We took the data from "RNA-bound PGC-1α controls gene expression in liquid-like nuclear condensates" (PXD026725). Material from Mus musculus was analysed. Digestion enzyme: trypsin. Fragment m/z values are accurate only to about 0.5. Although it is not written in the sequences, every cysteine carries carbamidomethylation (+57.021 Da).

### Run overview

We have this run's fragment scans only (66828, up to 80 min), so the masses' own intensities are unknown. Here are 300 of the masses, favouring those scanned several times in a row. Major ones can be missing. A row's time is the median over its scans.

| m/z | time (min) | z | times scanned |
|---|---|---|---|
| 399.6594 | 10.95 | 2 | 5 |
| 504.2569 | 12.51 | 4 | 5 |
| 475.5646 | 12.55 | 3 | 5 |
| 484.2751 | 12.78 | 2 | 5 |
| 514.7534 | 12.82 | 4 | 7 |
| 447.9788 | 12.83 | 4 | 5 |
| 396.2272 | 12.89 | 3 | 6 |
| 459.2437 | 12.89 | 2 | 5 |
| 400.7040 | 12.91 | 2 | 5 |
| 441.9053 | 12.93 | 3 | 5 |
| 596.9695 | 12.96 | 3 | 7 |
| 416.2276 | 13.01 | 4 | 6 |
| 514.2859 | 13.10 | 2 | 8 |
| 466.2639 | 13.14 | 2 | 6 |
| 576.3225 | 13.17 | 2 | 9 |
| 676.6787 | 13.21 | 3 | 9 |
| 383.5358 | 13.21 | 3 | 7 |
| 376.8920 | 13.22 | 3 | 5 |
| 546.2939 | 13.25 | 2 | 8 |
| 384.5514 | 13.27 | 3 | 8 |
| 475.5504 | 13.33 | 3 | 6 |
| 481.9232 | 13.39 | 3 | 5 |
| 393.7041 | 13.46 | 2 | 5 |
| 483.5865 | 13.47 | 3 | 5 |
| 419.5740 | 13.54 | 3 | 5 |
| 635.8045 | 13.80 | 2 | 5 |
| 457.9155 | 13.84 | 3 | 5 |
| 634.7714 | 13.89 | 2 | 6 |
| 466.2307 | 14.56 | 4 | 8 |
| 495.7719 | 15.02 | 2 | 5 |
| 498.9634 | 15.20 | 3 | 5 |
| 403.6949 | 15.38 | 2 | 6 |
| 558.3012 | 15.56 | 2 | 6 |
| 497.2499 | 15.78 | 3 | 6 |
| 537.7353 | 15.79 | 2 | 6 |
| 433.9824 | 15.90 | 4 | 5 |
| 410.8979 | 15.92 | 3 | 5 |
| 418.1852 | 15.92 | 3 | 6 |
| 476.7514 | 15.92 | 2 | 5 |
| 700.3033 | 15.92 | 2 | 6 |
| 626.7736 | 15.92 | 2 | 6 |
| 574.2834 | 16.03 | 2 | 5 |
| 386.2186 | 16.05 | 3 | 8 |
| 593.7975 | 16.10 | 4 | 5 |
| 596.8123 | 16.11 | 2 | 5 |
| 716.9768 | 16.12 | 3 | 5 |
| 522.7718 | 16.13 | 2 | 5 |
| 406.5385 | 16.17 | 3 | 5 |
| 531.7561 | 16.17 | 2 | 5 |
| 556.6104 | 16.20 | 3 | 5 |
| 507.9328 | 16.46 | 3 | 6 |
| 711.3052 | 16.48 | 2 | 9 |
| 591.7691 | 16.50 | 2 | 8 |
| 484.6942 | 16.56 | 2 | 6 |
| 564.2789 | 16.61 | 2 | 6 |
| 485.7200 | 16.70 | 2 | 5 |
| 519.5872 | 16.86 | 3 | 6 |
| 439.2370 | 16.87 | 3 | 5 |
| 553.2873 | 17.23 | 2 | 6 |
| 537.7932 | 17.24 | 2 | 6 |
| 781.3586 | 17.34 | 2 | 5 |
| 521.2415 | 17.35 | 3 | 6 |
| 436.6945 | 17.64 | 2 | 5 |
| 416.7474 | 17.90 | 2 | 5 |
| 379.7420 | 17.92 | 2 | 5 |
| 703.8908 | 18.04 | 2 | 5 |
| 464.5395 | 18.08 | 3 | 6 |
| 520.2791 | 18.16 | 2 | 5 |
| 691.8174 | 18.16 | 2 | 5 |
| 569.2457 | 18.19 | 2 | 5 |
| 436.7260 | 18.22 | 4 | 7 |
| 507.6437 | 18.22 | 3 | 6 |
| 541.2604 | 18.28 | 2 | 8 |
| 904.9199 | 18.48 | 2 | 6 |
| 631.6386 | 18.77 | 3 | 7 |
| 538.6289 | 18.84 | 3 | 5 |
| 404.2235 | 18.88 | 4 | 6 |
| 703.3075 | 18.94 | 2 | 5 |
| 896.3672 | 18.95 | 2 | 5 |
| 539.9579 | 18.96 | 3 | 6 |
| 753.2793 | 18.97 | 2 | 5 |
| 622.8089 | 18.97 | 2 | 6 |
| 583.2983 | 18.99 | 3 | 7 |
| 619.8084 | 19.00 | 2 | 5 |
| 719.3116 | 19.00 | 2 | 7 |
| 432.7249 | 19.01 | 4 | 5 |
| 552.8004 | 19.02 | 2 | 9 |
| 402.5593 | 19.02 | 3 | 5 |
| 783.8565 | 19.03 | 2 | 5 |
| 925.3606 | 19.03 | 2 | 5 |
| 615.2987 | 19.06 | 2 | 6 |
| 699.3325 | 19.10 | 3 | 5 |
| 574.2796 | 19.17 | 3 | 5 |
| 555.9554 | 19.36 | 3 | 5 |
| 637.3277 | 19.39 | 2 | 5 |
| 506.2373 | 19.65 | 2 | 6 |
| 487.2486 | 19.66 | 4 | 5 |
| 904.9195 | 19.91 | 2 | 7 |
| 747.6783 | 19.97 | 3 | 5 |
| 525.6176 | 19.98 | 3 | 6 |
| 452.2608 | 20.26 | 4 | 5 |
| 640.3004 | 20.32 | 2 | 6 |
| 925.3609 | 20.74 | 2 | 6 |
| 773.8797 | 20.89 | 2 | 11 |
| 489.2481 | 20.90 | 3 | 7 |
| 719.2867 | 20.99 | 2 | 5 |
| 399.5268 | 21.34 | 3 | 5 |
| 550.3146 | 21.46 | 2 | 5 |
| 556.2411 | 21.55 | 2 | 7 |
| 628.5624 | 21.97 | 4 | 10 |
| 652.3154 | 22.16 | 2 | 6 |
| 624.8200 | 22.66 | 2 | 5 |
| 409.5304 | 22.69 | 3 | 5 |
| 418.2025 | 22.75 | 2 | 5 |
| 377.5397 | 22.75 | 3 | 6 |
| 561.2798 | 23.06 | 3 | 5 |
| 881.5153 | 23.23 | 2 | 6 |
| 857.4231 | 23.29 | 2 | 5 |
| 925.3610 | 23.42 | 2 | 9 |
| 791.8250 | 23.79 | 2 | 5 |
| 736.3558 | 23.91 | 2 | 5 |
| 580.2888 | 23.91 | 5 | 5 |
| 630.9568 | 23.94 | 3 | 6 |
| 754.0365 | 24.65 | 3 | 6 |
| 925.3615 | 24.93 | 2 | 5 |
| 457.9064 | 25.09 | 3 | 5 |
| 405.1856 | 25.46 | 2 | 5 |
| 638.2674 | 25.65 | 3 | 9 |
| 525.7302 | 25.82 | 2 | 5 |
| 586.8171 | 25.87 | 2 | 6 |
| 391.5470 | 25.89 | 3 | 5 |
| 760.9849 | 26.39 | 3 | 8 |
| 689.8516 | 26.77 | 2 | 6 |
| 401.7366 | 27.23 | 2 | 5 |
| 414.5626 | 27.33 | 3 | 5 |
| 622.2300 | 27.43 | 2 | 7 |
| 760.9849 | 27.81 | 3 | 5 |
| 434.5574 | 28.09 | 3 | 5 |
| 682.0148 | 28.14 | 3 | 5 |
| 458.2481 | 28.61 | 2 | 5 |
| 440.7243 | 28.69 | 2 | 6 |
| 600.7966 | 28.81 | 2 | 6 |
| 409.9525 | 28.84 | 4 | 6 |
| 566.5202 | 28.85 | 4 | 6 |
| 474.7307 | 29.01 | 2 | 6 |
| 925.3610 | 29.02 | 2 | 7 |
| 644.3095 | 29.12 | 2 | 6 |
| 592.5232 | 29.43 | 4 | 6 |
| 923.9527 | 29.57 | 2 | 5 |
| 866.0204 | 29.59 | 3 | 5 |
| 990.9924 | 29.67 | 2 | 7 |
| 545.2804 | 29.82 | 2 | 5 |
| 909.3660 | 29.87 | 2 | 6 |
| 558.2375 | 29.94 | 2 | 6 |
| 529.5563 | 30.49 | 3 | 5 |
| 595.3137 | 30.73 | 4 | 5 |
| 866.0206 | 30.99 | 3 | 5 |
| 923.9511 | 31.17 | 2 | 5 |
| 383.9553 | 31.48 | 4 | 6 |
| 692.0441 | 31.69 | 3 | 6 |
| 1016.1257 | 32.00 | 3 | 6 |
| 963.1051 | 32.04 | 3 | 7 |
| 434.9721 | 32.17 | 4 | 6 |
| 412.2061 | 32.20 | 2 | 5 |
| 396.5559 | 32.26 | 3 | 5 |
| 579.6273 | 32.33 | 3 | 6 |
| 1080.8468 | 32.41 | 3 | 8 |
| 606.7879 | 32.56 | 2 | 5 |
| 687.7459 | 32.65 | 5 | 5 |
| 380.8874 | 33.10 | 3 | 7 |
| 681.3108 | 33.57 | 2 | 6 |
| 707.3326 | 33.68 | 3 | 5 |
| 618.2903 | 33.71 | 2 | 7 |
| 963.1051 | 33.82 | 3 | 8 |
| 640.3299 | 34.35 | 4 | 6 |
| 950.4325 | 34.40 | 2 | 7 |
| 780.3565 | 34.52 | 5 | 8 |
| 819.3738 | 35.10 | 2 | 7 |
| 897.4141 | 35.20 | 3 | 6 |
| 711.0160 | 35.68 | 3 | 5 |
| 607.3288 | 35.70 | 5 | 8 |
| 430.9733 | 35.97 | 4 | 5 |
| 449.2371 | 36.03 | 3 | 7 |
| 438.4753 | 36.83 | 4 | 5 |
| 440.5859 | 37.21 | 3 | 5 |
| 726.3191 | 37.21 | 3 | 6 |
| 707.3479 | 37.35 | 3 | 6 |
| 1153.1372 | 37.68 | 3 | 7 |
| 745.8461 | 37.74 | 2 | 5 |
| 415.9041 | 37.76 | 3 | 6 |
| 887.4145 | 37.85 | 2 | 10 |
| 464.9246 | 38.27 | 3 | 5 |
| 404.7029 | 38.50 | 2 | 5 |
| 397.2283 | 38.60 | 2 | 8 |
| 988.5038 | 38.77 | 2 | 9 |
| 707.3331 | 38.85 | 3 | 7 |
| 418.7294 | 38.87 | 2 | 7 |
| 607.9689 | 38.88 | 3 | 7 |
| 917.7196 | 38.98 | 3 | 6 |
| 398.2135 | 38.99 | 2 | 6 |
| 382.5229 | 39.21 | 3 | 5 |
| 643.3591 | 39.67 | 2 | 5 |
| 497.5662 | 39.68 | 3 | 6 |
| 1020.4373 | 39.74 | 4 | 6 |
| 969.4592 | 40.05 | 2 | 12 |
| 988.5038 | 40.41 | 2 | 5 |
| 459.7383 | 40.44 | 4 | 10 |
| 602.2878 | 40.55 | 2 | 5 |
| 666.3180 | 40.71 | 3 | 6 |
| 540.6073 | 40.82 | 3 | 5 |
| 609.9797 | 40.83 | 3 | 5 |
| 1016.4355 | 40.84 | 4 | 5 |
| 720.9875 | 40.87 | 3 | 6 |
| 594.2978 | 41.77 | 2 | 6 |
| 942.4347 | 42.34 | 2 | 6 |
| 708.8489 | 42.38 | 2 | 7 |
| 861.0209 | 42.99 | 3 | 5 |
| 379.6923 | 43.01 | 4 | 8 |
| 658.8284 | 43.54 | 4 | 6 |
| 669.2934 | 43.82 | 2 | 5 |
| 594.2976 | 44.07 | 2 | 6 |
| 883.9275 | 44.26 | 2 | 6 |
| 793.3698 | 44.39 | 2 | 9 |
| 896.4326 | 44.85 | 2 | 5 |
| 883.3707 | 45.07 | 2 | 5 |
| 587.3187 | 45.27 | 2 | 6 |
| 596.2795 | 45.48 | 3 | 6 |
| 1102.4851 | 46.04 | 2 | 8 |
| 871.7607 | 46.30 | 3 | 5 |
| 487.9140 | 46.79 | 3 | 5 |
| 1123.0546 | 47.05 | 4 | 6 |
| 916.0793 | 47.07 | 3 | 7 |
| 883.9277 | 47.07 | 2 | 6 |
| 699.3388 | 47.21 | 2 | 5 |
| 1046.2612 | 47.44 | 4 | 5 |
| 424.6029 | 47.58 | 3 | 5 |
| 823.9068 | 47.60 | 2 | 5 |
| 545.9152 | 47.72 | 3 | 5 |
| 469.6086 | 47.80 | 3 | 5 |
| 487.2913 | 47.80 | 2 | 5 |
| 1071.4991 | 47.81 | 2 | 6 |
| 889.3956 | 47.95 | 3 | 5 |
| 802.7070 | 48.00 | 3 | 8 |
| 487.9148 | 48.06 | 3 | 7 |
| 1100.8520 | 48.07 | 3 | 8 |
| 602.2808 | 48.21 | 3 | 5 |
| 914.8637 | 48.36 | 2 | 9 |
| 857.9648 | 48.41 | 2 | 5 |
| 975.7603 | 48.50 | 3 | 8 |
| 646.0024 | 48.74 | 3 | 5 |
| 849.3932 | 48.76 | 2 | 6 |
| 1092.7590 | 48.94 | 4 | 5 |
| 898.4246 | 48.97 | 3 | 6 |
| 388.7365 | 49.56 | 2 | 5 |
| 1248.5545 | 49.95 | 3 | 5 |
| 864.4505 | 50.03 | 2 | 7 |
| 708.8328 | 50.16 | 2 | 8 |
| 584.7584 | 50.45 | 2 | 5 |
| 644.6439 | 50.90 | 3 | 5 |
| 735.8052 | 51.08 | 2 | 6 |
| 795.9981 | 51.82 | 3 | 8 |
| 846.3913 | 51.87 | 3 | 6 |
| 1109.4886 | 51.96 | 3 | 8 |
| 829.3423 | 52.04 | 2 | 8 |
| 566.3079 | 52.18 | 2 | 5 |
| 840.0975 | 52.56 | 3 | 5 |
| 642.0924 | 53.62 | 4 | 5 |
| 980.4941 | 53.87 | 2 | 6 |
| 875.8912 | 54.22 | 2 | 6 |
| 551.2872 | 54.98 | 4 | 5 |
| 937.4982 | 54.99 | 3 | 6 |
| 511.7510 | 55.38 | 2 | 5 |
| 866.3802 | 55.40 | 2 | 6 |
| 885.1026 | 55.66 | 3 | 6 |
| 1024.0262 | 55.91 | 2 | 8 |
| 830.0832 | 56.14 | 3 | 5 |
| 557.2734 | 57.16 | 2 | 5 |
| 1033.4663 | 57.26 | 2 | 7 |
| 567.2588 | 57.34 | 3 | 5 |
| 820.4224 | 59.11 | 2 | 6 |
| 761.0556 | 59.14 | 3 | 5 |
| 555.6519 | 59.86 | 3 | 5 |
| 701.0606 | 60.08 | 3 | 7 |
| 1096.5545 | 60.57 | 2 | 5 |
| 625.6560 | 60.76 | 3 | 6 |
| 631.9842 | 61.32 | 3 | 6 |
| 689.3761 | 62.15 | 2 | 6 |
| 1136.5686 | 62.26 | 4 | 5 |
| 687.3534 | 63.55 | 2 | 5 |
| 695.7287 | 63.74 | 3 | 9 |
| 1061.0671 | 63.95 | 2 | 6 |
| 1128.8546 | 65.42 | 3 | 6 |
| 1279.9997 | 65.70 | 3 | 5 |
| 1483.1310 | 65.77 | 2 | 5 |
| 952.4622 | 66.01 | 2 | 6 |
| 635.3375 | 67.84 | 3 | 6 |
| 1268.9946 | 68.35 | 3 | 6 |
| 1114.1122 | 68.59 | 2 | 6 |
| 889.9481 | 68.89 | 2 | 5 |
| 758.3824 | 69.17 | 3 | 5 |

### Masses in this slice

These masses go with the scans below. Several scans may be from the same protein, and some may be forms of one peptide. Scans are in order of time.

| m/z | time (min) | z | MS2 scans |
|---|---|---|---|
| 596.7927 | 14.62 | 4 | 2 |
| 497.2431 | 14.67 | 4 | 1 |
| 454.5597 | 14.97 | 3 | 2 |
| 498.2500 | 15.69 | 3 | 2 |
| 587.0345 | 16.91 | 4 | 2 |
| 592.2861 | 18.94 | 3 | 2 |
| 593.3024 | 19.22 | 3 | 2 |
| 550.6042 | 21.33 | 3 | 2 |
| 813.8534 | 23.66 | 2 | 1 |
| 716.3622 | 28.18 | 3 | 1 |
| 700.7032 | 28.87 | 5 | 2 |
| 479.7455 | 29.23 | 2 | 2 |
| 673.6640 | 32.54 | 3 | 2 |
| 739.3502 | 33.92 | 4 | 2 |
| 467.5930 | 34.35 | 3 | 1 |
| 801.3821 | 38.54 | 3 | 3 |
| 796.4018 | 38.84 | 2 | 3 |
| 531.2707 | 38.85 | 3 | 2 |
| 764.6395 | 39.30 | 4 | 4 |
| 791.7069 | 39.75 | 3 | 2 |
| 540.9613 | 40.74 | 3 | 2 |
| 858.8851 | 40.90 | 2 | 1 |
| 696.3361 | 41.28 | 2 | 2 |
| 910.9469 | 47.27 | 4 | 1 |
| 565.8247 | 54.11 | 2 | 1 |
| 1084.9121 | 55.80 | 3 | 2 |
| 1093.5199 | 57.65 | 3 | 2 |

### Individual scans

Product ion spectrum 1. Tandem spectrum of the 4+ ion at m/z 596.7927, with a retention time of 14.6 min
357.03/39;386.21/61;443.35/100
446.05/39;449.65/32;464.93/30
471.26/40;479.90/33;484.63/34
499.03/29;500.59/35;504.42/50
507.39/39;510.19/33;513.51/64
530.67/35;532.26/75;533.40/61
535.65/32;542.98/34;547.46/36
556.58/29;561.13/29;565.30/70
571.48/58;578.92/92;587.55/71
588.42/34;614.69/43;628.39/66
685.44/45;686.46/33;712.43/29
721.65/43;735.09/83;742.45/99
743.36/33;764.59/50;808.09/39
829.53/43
What each peak is:
386.21 → y4
443.35 → y5
571.48 → y7
628.39 → y8
685.44 → y9
735.09 → b16^2+
742.45 → y10
743.36 → y10 M+1
829.53 → y11
ID: QNRRPGTGGKTGSGGGSSGGGGAGPGGR
Reliability: good, 90%
Lower-ranked matches: n/a
Source protein: Protein PRRC2A (Prrc2a, Q7TSC1)

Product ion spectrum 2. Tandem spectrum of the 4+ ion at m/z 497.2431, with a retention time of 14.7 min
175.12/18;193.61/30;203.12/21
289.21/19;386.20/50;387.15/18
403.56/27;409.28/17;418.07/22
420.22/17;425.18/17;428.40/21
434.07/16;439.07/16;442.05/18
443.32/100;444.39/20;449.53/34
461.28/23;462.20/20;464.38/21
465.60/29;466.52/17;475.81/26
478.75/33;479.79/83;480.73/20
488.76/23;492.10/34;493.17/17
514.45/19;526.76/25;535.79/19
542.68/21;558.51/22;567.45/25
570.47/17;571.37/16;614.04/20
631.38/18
What each peak is:
175.12 → y1
193.61 → y4^2+
289.21 → y3
386.20 → y4
387.15 → y4 M+1
443.32 → y5
444.39 → y5 M+1
514.45 → y6
ID: RPGTGGKTGSGGGSSGGGGAGPGGR
Reliability: good, 90%
Lower-ranked matches: n/a
Source protein: Protein PRRC2A (Prrc2a, Q7TSC1)

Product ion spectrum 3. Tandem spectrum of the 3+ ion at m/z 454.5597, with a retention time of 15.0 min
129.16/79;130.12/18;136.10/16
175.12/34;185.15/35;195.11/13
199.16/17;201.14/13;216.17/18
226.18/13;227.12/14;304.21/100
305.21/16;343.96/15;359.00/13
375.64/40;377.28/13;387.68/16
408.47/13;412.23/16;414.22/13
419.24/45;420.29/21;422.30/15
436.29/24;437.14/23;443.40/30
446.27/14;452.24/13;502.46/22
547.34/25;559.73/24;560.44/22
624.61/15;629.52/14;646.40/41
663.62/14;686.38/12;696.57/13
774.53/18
What each peak is:
175.12 → y1
216.17 → a2
226.18 → b2-H2O
227.12 → b2-NH3
304.21 → y2
359.00 → b6^2+
387.68 → y6^2+
408.47 → b7^2+
419.24 → y3
502.46 → y8^2+
547.34 → y4
559.73 → y9^2+
624.61 → y10^2+
646.40 → y5
774.53 → y6
ID: NEDTQKVKDER
Reliability: firm, 99%
Lower-ranked matches: n/a
Source protein: Biorientation of chromosomes in cell division protein 1-like 1 (Bod1l, E9Q6J5)

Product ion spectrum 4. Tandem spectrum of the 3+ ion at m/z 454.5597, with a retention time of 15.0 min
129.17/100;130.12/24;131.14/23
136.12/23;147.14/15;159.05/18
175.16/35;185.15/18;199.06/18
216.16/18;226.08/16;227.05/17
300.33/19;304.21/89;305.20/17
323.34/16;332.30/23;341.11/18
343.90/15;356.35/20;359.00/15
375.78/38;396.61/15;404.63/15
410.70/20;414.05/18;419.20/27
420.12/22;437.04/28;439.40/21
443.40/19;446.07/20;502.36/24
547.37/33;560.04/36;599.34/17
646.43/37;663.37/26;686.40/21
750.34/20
Same precursor as scan 3 and at about the same time. Recurring here: that scan's b6^2+, y1, y2, y3, y4, y5, y8^2+ and y9^2+.
What each peak is:
175.16 → y1
216.16 → a2
226.08 → b2-H2O
227.05 → b2-NH3
304.21 → y2
341.11 → b3-H2O
359.00 → b6^2+
419.20 → y3
502.36 → y8^2+
547.37 → y4
560.04 → y9^2+
646.43 → y5
ID: NEDTQKVKDER
Reliability: firm, 99%
Lower-ranked matches: n/a
Source protein: Biorientation of chromosomes in cell division protein 1-like 1 (Bod1l, E9Q6J5)

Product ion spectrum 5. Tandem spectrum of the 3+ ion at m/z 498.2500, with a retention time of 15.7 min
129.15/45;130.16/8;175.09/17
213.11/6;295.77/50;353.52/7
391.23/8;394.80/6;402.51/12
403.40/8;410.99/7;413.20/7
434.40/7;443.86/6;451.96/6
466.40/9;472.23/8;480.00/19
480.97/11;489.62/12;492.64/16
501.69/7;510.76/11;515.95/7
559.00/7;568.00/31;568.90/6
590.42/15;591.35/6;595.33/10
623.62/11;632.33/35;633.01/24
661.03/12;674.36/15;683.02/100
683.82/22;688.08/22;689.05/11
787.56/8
What each peak is:
175.09 → y1
213.11 → b2-NH3
295.77 → y5^2+
353.52 → y6^2+
394.80 → b7^2+
402.51 → y3
492.64 → p-H2O^3+
510.76 → y9^2+
559.00 → y10-H2O^2+
568.00 → y10^2+
590.42 → y5
591.35 → y5 M+1
632.33 → y11^2+
683.02 → y12^2+
787.56 → y7-NH3
ID: KTENSEVDTSARR
Reliability: firm, 99%
Lower-ranked matches: n/a
Source protein: Biorientation of chromosomes in cell division protein 1-like 1 (Bod1l, E9Q6J5)

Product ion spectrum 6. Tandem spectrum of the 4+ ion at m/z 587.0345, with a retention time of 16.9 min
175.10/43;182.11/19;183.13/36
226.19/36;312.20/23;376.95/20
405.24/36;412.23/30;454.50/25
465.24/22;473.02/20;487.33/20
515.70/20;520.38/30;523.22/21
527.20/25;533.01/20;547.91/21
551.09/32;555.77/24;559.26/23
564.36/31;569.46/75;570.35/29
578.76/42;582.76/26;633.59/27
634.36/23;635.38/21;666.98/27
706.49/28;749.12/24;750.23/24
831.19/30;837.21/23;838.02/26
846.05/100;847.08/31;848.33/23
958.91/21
What each peak is:
175.10 → y1
312.20 → b3-NH3
376.95 → b7^2+
405.24 → y3
412.23 → b4-H2O
520.38 → y4
527.20 → b5
564.36 → y14^3+
582.76 → p-H2O^4+
749.12 → y6
846.05 → y14^2+
958.91 → y16^2+
ID: QVTTPKPDKEKNTEDNDTER
Reliability: firm, 99%
Lower-ranked matches: n/a
Source protein: Biorientation of chromosomes in cell division protein 1-like 1 (Bod1l, E9Q6J5)

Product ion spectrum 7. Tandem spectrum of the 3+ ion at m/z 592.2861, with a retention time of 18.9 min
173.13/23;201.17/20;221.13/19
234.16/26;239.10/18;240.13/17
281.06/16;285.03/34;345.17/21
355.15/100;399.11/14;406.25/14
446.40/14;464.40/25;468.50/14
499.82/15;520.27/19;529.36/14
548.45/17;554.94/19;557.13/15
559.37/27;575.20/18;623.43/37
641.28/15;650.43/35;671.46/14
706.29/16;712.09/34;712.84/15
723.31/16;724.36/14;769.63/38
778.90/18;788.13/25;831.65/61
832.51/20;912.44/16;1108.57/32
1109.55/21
What each peak is:
173.13 → a2
201.17 → b2
234.16 → y2
345.17 → y3-H2O
399.11 → b4-H2O
464.40 → y4
554.94 → y10^2+ or y15^3+
623.43 → y11^2+
706.29 → y6
723.31 → y13^2+
778.90 → y14-H2O^2+
788.13 → y14^2+
831.65 → y15^2+
1108.57 → y10
1109.55 → y10 M+1
ID: LSESLHSADENKTESK
Reliability: firm, 99%
Lower-ranked matches: n/a
Source protein: Biorientation of chromosomes in cell division protein 1-like 1 (Bod1l, E9Q6J5)

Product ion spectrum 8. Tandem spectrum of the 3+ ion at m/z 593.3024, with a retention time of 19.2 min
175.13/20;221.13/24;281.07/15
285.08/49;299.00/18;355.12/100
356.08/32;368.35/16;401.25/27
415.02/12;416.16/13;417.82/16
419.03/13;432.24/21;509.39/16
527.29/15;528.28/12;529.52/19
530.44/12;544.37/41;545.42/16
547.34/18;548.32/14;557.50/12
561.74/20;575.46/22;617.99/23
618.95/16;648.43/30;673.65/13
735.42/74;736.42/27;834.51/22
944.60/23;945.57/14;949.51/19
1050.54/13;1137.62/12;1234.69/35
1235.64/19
What each peak is:
175.13 → y1
368.35 → y6^2+
416.16 → b4
417.82 → y7^2+
432.24 → y3
527.29 → b5-NH3
544.37 → b5
545.42 → b5 M+1
547.34 → y4
617.99 → y11^2+
648.43 → y5
735.42 → y6
736.42 → y6 M+1
834.51 → y7
944.60 → b9
945.57 → b9 M+1
949.51 → y8
1050.54 → y9
1137.62 → y10
1234.69 → y11
1235.64 → y11 M+1
ID: KLSSQPSTDVSTDKER
Reliability: firm, 99%
Lower-ranked matches: n/a
Source protein: Biorientation of chromosomes in cell division protein 1-like 1 (Bod1l, E9Q6J5)

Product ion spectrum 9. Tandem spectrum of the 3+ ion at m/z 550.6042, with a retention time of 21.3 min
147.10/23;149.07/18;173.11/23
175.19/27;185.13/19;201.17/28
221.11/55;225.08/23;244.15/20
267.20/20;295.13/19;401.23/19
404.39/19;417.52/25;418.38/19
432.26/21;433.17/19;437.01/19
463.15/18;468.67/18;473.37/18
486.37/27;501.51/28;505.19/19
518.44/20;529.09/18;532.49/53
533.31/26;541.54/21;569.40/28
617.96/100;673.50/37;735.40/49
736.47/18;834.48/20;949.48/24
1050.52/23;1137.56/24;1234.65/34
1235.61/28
Relative to scan 8, the neutral mass is about 128.09 Da lighter. Recurring here: scan 8's y3, y6, y7, y8, y9, y10, y11 and y11^2+.
What each peak is:
173.11 → a2
175.19 → y1
201.17 → b2
432.26 → y3
569.40 → y10^2+
617.96 → y11^2+
735.40 → y6
736.47 → y6 M+1
834.48 → y7
949.48 → y8
1050.52 → y9
1137.56 → y10
1234.65 → y11
1235.61 → y11 M+1
ID: LSSQPSTDVSTDKER
Reliability: firm, 99%
Lower-ranked matches: n/a
Source protein: Biorientation of chromosomes in cell division protein 1-like 1 (Bod1l, E9Q6J5)

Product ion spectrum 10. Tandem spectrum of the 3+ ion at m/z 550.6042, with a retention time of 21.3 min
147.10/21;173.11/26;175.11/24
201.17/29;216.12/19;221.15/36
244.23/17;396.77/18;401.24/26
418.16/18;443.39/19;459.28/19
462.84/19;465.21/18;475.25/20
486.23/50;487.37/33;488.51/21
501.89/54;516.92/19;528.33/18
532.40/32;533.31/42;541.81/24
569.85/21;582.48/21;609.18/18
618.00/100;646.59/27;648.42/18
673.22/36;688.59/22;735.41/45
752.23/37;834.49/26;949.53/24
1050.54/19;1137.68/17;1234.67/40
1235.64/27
Same precursor as scan 9 and at about the same time. The peaks in common include that scan's y1, y6, y7, y8, y9, y10, y11 and y11^2+.
What each peak is:
173.11 → a2
175.11 → y1
201.17 → b2
418.16 → y7^2+
475.25 → y8^2+
501.89 → b10^2+
516.92 → y9-H2O^2+
618.00 → y11^2+
648.42 → y5
735.41 → y6
834.49 → y7
949.53 → y8
1050.54 → y9
1137.68 → y10
1234.67 → y11
1235.64 → y11 M+1
ID: LSSQPSTDVSTDKER
Reliability: firm, 99%
Lower-ranked matches: n/a
Source protein: Biorientation of chromosomes in cell division protein 1-like 1 (Bod1l, E9Q6J5)

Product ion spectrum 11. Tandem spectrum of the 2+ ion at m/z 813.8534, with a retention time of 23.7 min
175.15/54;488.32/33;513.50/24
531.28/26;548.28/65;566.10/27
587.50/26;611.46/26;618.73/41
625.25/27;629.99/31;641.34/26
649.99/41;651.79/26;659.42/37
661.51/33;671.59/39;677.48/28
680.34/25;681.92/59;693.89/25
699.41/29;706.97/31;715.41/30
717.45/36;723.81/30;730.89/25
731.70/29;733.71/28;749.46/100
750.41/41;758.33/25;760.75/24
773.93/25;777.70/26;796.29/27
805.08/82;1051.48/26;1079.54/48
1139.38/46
What each peak is:
175.15 → y1
488.32 → b4
531.28 → y4-NH3 or b11-H2O^2+
548.28 → y4
671.59 → y13^2+
677.48 → y5
749.46 → y14^2+
758.33 → b8-H2O
805.08 → p-H2O^2+
1051.48 → a11
1079.54 → b11
1139.38 → y11
ID: ERSDSGGSSSEPFER
Reliability: good, 90%
Lower-ranked matches: n/a
Source protein: Protein PRRC2A (Prrc2a, Q7TSC1)

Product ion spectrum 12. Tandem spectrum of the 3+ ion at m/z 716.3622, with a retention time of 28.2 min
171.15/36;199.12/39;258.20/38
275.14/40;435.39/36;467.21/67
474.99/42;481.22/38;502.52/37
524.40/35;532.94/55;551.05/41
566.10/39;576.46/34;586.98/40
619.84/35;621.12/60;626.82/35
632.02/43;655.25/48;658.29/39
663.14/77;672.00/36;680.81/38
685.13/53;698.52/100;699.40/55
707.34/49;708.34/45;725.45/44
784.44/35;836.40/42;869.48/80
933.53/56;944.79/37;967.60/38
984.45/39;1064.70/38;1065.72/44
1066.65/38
What each peak is:
275.14 → y2
435.39 → b9^2+
725.45 → y6
869.48 → b9
944.79 → y17^2+
967.60 → y8
984.45 → b10
1064.70 → y9
ID: ASTSLANHSDVPNQYSTVKK
Reliability: good, 90%
Lower-ranked matches: n/a
Source protein: Biorientation of chromosomes in cell division protein 1-like 1 (Bod1l, E9Q6J5)

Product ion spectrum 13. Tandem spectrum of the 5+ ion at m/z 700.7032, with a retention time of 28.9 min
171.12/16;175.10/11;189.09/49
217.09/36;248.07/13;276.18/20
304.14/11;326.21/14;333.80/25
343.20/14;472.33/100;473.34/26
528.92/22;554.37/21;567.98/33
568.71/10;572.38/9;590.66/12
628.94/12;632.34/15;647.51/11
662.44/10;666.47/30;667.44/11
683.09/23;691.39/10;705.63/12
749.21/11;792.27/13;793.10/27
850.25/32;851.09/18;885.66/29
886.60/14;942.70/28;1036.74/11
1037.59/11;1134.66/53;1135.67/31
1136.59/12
What each peak is:
175.10 → y1
189.09 → a2
217.09 → b2
276.18 → a3 or b5^2+
304.14 → y2 or b3
333.80 → y5^2+
567.98 → y9^2+
628.94 → y16^3+
662.44 → y17^3+ or b6-H2O
666.47 → y5
667.44 → y5 M+1
705.63 → y11^2+
850.25 → y14^2+
885.66 → y15^2+
942.70 → y16^2+
1036.74 → y18^2+
1037.59 → y8
1134.66 → y9
1135.67 → y9 M+1
ID: SESCSEDKCETDSTNADSSFKPEELPHKER
Reliability: firm, 99%
Lower-ranked matches: n/a
Source protein: Biorientation of chromosomes in cell division protein 1-like 1 (Bod1l, E9Q6J5)

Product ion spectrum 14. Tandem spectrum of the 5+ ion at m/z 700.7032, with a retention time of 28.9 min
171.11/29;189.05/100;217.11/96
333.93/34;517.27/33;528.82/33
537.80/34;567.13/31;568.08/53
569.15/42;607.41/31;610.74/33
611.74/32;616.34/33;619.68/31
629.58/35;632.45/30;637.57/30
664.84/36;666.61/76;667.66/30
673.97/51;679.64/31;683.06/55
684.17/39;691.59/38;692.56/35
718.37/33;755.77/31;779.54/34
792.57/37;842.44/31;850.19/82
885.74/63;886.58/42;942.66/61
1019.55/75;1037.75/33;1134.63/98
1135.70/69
The same precursor as scan 13 and at about the same time. Recurring here: scan 13's b2, y5, y5^2+, y8, y9, y14^2+, y15^2+ and y16^2+.
What each peak is:
189.05 → a2
217.11 → b2
333.93 → y5^2+
666.61 → y5
667.66 → y5 M+1
691.59 → y18^3+
779.54 → y6
850.19 → y14^2+
885.74 → y15^2+
942.66 → y16^2+
1037.75 → y8
1134.63 → y9
1135.70 → y9 M+1
ID: SESCSEDKCETDSTNADSSFKPEELPHKER
Reliability: good, 90%
Lower-ranked matches: n/a
Source protein: Biorientation of chromosomes in cell division protein 1-like 1 (Bod1l, E9Q6J5)

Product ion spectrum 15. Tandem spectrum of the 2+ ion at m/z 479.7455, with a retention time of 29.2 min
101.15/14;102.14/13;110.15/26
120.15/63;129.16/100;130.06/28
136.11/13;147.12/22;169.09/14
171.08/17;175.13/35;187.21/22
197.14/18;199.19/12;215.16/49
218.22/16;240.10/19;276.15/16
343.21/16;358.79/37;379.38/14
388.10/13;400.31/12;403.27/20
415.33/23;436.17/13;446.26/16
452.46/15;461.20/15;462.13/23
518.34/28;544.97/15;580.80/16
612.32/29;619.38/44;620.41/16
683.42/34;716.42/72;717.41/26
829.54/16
What each peak is:
175.13 → y1
215.16 → a2
358.79 → y6^2+
403.27 → y3
415.33 → y7^2+
518.34 → y4
619.38 → y5
620.41 → y5 M+1
716.42 → y6
717.41 → y6 M+1
829.54 → y7
ID: EIPTDVER
Reliability: firm, 99%
Lower-ranked matches: n/a
Source protein: Biorientation of chromosomes in cell division protein 1-like 1 (Bod1l, E9Q6J5)

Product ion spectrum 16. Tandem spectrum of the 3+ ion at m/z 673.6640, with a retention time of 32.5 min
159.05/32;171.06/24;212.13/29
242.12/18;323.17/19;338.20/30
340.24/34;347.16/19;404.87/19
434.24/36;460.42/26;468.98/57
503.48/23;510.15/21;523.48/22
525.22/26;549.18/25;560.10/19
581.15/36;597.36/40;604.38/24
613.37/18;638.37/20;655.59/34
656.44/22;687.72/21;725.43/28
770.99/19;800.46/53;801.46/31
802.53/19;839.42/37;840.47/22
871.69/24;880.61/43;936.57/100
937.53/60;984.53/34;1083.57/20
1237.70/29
Relative to scan 12, the neutral mass is about 128.09 Da lighter. Shared peaks include that scan's b10. Moved by the same mass, divided by the ion's charge: scan 12's y6 to 597.36 (y5 here), y8 to 839.42 (y7 here), y9 to 936.57 (y8 here), y17^2+ to 880.61 (y16^2+ here).
What each peak is:
159.05 → b2
242.12 → b3-H2O
323.17 → b7^2+
347.16 → b4 or y3
434.24 → y4
460.42 → b5
468.98 → y8^2+
597.36 → y5
687.72 → y12^2+
725.43 → y6
839.42 → y7
840.47 → y7 M+1
871.69 → y16-H2O^2+
880.61 → y16^2+
936.57 → y8
937.53 → y8 M+1
984.53 → b10
1083.57 → b11
1237.70 → y11
ID: ASTSLANHSDVPNQYSTVK
Reliability: firm, 99%
Lower-ranked matches: n/a
Source protein: Biorientation of chromosomes in cell division protein 1-like 1 (Bod1l, E9Q6J5)

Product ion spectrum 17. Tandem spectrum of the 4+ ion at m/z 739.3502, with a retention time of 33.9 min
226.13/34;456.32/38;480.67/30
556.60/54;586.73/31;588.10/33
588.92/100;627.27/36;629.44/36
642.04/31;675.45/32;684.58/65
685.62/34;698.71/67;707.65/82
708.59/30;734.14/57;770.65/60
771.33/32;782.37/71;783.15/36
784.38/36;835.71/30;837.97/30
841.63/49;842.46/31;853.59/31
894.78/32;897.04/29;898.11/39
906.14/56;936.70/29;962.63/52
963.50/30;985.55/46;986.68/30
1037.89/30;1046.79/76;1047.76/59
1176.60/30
What each peak is:
456.32 → y4
684.58 → y13^2+
734.14 → y14^2+
837.97 → b16^2+
841.63 → y16^2+
897.04 → y17-H2O^2+
906.14 → y17^2+
962.63 → y18^2+
985.55 → y9
986.68 → y9 M+1
1046.79 → y20^2+
ID: TSEETVTDPALENTVSSAHSAQKDSGHR
Reliability: good, 90%
Lower-ranked matches: n/a
Source protein: Biorientation of chromosomes in cell division protein 1-like 1 (Bod1l, E9Q6J5)

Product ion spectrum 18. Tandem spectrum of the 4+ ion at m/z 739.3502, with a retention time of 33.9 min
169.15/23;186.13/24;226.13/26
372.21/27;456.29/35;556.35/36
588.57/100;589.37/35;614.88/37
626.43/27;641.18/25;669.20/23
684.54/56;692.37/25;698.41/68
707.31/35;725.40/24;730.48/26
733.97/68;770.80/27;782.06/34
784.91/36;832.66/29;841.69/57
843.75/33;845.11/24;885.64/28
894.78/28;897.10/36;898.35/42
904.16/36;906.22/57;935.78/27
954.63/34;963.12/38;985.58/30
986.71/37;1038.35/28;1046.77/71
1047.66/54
The same precursor as scan 17 and at about the same time. The peaks in common include that scan's y4, y9, y13^2+, y14^2+, y16^2+, y17^2+ and y20^2+.
What each peak is:
456.29 → y4
641.18 → y12^2+
684.54 → y13^2+
698.41 → y20^3+
730.48 → b7-H2O or y21-H2O^3+
733.97 → y14^2+
832.66 → y16-H2O^2+
841.69 → y16^2+
898.35 → y8
906.22 → y17^2+
985.58 → y9
1046.77 → y20^2+
ID: TSEETVTDPALENTVSSAHSAQKDSGHR
Reliability: good, 90%
Lower-ranked matches: n/a
Source protein: Biorientation of chromosomes in cell division protein 1-like 1 (Bod1l, E9Q6J5)

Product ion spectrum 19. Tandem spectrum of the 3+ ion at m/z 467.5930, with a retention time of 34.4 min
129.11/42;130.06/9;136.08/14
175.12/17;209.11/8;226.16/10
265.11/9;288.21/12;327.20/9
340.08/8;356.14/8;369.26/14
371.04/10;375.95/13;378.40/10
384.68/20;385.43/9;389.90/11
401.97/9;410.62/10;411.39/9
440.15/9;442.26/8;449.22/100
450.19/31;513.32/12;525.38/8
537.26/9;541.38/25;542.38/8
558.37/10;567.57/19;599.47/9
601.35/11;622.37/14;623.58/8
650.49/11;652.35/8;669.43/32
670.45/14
What each peak is:
129.11 → a1
175.12 → y1
327.20 → b3
369.26 → y3
525.38 → y5
622.37 → y6
650.49 → b6
ID: RGIPPEEPGVPPR
Reliability: firm, 99%
Lower-ranked matches: n/a
Source protein: Protein PRRC2A (Prrc2a, Q7TSC1)

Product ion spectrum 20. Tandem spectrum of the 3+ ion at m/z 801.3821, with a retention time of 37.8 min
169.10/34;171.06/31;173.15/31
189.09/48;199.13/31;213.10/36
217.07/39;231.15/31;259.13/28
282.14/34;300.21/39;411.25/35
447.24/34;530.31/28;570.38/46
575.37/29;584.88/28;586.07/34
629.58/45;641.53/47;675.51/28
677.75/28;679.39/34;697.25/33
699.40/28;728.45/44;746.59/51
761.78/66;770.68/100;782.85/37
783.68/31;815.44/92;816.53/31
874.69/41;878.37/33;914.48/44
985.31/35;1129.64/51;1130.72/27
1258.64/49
What each peak is:
189.09 → b2
300.21 → b3-H2O
447.24 → b4
530.31 → b5-H2O
570.38 → y5
586.07 → y17^3+
641.53 → y6
677.75 → y13-H2O^2+ or y13-NH3^2+
728.45 → y7
770.68 → y15^2+
815.44 → y8
816.53 → y8 M+1
878.37 → y17^2+
914.48 → y9
1129.64 → y11
1130.72 → y11 M+1
1258.64 → y12
ID: TSEETVTDPALENTVSSAHSAQK
Reliability: firm, 99%
Lower-ranked matches: n/a
Source protein: Biorientation of chromosomes in cell division protein 1-like 1 (Bod1l, E9Q6J5)

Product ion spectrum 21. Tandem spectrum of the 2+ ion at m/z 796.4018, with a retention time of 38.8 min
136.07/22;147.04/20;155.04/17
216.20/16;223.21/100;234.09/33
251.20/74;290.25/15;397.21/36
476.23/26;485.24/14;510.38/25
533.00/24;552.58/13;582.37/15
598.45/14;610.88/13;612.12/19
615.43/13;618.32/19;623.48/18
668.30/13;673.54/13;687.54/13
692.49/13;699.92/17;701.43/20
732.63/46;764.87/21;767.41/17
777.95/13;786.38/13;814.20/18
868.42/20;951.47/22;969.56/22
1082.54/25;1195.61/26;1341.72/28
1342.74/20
What each peak is:
136.07 → imm. Y
147.04 → y1
216.20 → y2-H2O
223.21 → a2
234.09 → y2
251.20 → b2
397.21 → y3
485.24 → b9^2+
510.38 → y4
582.37 → b5
598.45 → b11^2+
623.48 → y5
868.42 → b8
951.47 → b9-H2O
969.56 → b9
1082.54 → b10
1195.61 → b11
1341.72 → y12
1342.74 → y12 M+1
ID: HLSEDSQATLLYSK
Reliability: firm, 99%
Lower-ranked matches: n/a
Source protein: Biorientation of chromosomes in cell division protein 1-like 1 (Bod1l, E9Q6J5)

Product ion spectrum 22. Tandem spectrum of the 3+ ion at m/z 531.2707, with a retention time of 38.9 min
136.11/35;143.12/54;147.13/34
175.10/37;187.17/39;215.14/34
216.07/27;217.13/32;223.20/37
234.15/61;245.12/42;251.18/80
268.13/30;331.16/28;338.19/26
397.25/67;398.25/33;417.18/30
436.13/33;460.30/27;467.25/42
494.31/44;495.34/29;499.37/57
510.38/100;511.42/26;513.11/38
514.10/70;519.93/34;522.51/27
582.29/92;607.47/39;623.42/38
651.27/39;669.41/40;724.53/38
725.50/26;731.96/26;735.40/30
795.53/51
The same neutral mass as scan 21, in a different charge state and at about the same time. Shared peaks include that scan's b2, b5, y1, y2, y3, y4 and y5.
What each peak is:
136.11 → imm. Y
147.13 → y1
223.20 → a2
234.15 → y2
251.18 → b2
338.19 → b3
397.25 → y3
467.25 → b4
510.38 → y4
511.42 → y4 M+1
582.29 → b5
623.42 → y5
651.27 → b6-H2O
669.41 → b6
724.53 → y6
795.53 → y7
ID: HLSEDSQATLLYSK
Reliability: firm, 99%
Lower-ranked matches: n/a
Source protein: Biorientation of chromosomes in cell division protein 1-like 1 (Bod1l, E9Q6J5)

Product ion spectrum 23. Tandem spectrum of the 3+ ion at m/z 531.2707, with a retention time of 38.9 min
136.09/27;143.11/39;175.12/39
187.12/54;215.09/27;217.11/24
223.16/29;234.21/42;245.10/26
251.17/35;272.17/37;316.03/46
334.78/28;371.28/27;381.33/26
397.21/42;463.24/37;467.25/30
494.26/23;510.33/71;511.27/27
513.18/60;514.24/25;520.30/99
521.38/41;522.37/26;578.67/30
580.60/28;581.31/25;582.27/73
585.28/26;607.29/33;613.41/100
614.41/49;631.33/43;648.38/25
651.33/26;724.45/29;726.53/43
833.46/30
Same precursor as scan 22 and at about the same time. The peaks in common include that scan's b2, b4, b5, y2, y3, y4 and y6.
What each peak is:
136.09 → imm. Y
217.11 → y2-NH3
223.16 → a2
234.21 → y2
251.17 → b2
397.21 → y3
467.25 → b4
510.33 → y4
511.27 → y4 M+1
582.27 → b5
651.33 → b6-H2O
724.45 → y6
ID: HLSEDSQATLLYSK
Reliability: firm, 99%
Lower-ranked matches: n/a
Source protein: Biorientation of chromosomes in cell division protein 1-like 1 (Bod1l, E9Q6J5)

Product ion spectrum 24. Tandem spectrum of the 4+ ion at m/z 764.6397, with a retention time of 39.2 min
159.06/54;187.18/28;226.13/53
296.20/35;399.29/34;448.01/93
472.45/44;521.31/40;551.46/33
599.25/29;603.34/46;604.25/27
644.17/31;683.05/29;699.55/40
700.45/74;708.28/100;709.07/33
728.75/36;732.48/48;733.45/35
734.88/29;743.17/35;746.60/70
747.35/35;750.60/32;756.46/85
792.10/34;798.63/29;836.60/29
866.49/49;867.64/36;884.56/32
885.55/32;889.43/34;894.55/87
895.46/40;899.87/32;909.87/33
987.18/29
What each peak is:
159.06 → imm. W
448.01 → y8^2+
599.25 → y17-H2O^3+
603.34 → y5
700.45 → y6
734.88 → y14-H2O^2+ or y14-NH3^2+
792.10 → y15^2+
866.49 → y24^3+
894.55 → y8
895.46 → y8 M+1
ID: TAWTENARPSETEPAPPTPKPPPPPPHR
Reliability: good, 90%
Lower-ranked matches: n/a
Source protein: Protein PRRC2A (Prrc2a, Q7TSC1)

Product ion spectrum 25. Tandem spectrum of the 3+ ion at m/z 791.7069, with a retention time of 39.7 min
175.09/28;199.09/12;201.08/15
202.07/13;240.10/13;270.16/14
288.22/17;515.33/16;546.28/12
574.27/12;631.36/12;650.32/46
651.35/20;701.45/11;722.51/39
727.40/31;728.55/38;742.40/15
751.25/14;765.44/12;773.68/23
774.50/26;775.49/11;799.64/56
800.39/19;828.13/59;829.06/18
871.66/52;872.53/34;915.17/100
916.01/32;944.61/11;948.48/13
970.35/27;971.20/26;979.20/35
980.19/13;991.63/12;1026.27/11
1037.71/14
What each peak is:
175.09 → y1
199.09 → b2-H2O
270.16 → b3-H2O
288.22 → b3
650.32 → y5
651.35 → y5 M+1
722.51 → y12^2+
751.25 → y13^2+
765.44 → y6
799.64 → y14^2+
828.13 → y15^2+
871.66 → y16^2+
915.17 → y17^2+
979.20 → y18^2+
ID: ESAEQSSGPGPSLRPQN(+0.98)STTWR
Reliability: good, 95%
Lower-ranked matches: n/a
Source protein: Protein PRRC2A (Prrc2a, Q7TSC1)

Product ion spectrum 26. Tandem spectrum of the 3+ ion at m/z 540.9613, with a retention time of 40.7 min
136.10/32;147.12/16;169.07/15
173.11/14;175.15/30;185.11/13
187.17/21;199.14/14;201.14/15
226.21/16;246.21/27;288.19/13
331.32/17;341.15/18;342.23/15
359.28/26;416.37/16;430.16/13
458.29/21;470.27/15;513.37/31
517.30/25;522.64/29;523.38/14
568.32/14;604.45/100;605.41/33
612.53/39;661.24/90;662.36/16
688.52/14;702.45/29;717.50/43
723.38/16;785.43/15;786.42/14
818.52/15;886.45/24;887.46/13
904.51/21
What each peak is:
147.12 → y1
246.21 → y2
331.32 → a3
359.28 → y3 or b3
416.37 → y4
458.29 → b4
517.30 → y5
604.45 → y6
605.41 → y6 M+1
688.52 → b13^2+
702.45 → b6
717.50 → y7
785.43 → b7-H2O
818.52 → y8
886.45 → b8-H2O
887.46 → b8-H2O M+1
904.51 → b8
ID: KETVEDTTISTGLVK
Reliability: firm, 99%
Lower-ranked matches: n/a
Source protein: Biorientation of chromosomes in cell division protein 1-like 1 (Bod1l, E9Q6J5)

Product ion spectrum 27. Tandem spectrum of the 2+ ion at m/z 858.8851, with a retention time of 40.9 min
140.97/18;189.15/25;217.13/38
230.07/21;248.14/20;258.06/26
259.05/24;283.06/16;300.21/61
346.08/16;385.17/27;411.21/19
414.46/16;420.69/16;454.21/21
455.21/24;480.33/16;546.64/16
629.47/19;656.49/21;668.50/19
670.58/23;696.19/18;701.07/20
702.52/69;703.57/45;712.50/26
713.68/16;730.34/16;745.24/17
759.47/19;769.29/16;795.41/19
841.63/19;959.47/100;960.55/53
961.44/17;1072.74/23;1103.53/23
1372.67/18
What each peak is:
189.15 → a2
217.13 → b2
230.07 → y2-H2O
248.14 → y2
346.08 → b3
480.33 → y8^2+
702.52 → y6
730.34 → a7
959.47 → y8
960.55 → y8 M+1
1072.74 → y9
ID: SEEPSDLPCPVEETK
Reliability: good, 90%
Lower-ranked matches: n/a
Source protein: Biorientation of chromosomes in cell division protein 1-like 1 (Bod1l, E9Q6J5)

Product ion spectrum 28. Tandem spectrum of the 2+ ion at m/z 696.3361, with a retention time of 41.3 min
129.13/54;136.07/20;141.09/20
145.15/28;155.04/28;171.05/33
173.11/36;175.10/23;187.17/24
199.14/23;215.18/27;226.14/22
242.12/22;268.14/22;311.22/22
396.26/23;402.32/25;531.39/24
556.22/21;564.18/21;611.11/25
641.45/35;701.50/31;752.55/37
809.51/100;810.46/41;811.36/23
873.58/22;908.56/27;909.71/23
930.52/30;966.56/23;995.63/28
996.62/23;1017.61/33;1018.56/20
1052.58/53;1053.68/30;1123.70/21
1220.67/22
What each peak is:
129.13 → y1-H2O
145.15 → a2
155.04 → b2-H2O
173.11 → b2
242.12 → b3-H2O
402.32 → y4
531.39 → y5
701.50 → y7
873.58 → y9
930.52 → y10
1017.61 → y11
1018.56 → y11 M+1
ID: ATSDSGGDGLEAALK
Reliability: firm, 99%
Lower-ranked matches: n/a
Source protein: Biorientation of chromosomes in cell division protein 1-like 1 (Bod1l, E9Q6J5)

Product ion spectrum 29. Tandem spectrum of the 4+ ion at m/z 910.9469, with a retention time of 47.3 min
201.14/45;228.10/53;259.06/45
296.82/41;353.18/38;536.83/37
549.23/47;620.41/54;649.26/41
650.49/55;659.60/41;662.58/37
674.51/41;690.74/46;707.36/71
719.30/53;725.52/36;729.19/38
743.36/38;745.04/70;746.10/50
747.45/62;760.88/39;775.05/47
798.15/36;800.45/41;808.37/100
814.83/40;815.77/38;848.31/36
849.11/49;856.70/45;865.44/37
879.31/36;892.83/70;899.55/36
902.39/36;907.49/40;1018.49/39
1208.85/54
What each peak is:
228.10 → b3
549.23 → y5
620.41 → y6
707.36 → y7
808.37 → y8
907.49 → y9
ID: VAGPLAAHTVQAEANVNSITTEEKDDAVTSAGSEEK at M+1
Reliability: good, 90%
Lower-ranked matches: n/a
Source protein: Biorientation of chromosomes in cell division protein 1-like 1 (Bod1l, E9Q6J5)

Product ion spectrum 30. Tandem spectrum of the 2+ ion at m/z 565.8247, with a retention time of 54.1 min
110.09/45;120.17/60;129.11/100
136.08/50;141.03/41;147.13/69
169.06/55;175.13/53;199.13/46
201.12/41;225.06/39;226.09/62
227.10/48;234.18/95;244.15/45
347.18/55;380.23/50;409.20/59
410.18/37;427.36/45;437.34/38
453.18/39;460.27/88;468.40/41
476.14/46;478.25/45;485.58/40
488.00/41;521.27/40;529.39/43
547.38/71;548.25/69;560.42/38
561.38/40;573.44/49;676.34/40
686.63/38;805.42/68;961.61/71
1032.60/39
What each peak is:
129.11 → y1-H2O
147.13 → y1
226.09 → b2-H2O
234.18 → y2
244.15 → b2
347.18 → y3
460.27 → y4
573.44 → y5
686.63 → y6
ID: ENNSLLLLSK
Reliability: firm, 99%
Lower-ranked matches: n/a
Source protein: Biorientation of chromosomes in cell division protein 1-like 1 (Bod1l, E9Q6J5)

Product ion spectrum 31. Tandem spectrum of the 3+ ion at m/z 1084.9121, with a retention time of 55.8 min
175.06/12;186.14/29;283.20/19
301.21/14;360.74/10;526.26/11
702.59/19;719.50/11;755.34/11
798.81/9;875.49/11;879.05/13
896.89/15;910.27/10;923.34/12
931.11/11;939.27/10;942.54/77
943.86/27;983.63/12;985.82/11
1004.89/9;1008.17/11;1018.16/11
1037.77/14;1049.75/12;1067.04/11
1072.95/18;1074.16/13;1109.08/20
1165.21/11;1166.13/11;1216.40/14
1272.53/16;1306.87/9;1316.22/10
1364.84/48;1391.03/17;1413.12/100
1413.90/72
What each peak is:
175.06 → y1
283.20 → b4-H2O
301.21 → b4
526.26 → b6
702.59 → y6-NH3
719.50 → y6
910.27 → y27^3+
939.27 → b20^2+
942.54 → y28^3+
943.86 → y18^2+
1037.77 → b11 or y20^2+
1109.08 → y22^2+
1165.21 → y23^2+
1272.53 → y25^2+
1306.87 → y26-H2O^2+
1413.12 → y28^2+
ID: GADGKPPSLTLAASTPGPEETLTAATVPPPPRR
Reliability: good, 90%
Lower-ranked matches: n/a
Source protein: Protein PRRC2A (Prrc2a, Q7TSC1)

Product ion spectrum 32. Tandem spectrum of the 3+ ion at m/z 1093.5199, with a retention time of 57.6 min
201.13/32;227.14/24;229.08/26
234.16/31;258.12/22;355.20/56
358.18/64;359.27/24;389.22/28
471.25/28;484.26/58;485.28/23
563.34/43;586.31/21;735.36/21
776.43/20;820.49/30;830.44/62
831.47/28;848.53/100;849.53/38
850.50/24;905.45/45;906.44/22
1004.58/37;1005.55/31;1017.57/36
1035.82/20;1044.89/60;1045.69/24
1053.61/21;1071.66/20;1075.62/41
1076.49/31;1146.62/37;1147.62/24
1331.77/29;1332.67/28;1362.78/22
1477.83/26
What each peak is:
234.16 → y2
563.34 → y5
735.36 → b7
776.43 → y7
820.49 → a8
830.44 → b8-H2O
848.53 → b8
849.53 → b8 M+1
905.45 → y8
906.44 → y8 M+1
1004.58 → y9
1075.62 → y10
1076.49 → y10 M+1
1146.62 → y11
1147.62 → y11 M+1
1331.77 → b12
1332.67 → b12 M+1
1362.78 → y13
1477.83 → y14
ID: KSTETTSIPEQEPMEIDSEAAVENVSELSK
Reliability: good, 90%
Lower-ranked matches: n/a
Source protein: Biorientation of chromosomes in cell division protein 1-like 1 (Bod1l, E9Q6J5)

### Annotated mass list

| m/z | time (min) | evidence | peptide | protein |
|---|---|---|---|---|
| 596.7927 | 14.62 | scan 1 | QNRRPGTGGKTGSGGGSSGGGGAGPGGR | Prrc2a |
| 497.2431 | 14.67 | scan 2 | RPGTGGKTGSGGGSSGGGGAGPGGR | Prrc2a |
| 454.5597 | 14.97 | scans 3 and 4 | NEDTQKVKDER | Bod1l |
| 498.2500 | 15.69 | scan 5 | KTENSEVDTSARR | Bod1l |
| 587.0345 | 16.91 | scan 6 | QVTTPKPDKEKNTEDNDTER | Bod1l |
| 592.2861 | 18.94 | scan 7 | LSESLHSADENKTESK | Bod1l |
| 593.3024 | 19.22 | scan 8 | KLSSQPSTDVSTDKER | Bod1l |
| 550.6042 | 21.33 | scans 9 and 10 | LSSQPSTDVSTDKER | Bod1l |
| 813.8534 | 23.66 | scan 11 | ERSDSGGSSSEPFER | Prrc2a |
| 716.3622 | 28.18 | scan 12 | ASTSLANHSDVPNQYSTVKK | Bod1l |
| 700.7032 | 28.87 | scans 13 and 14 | SESCSEDKCETDSTNADSSFKPEELPHKER | Bod1l |
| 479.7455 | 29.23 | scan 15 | EIPTDVER | Bod1l |
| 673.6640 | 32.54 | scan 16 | ASTSLANHSDVPNQYSTVK | Bod1l |
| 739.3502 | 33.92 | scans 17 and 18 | TSEETVTDPALENTVSSAHSAQKDSGHR | Bod1l |
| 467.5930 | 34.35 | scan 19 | RGIPPEEPGVPPR | Prrc2a |
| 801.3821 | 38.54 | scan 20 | TSEETVTDPALENTVSSAHSAQK | Bod1l |
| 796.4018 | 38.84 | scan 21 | HLSEDSQATLLYSK | Bod1l |
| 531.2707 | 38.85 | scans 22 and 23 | HLSEDSQATLLYSK | Bod1l |
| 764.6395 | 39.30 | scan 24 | TAWTENARPSETEPAPPTPKPPPPPPHR | Prrc2a |
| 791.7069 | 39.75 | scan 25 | ESAEQSSGPGPSLRPQN(+0.98)STTWR | Prrc2a |
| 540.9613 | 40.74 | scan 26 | KETVEDTTISTGLVK | Bod1l |
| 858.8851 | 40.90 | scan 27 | SEEPSDLPCPVEETK | Bod1l |
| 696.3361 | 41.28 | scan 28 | ATSDSGGDGLEAALK | Bod1l |
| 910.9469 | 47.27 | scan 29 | VAGPLAAHTVQAEANVNSITTEEKDDAVTSAGSEEK at M+1 | Bod1l |
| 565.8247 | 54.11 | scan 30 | ENNSLLLLSK | Bod1l |
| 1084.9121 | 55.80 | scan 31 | GADGKPPSLTLAASTPGPEETLTAATVPPPPRR | Prrc2a |
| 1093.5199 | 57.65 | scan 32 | KSTETTSIPEQEPMEIDSEAAVENVSELSK | Bod1l |

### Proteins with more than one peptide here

- Scans 1, 2, 11, 19, 24, 25 and 31: 7 peptides of Protein PRRC2A (Prrc2a, Q7TSC1). These scans cover residues 187-208, 388-415, 757-771, 934-946, 1265-1297 and 1391-1418 of its 2158 residues.
- Scans 3, 4, 5, 6, 7, 8, 9, 10, 12, 13, 14, 15, 16, 17, 18, 20, 21, 22, 23, 26, 27, 28, 29, 30 and 32: 19 peptides of Biorientation of chromosomes in cell division protein 1-like 1 (Bod1l, E9Q6J5). These scans cover residues 234-249, 260-289, 294-303, 350-360, 631-646, 862-891, 929-948, 958-985, 1100-1129, 1312-1331, 1362-1375, 1448-1468, 1606-1641 and 1967-1981 of its 3032 residues.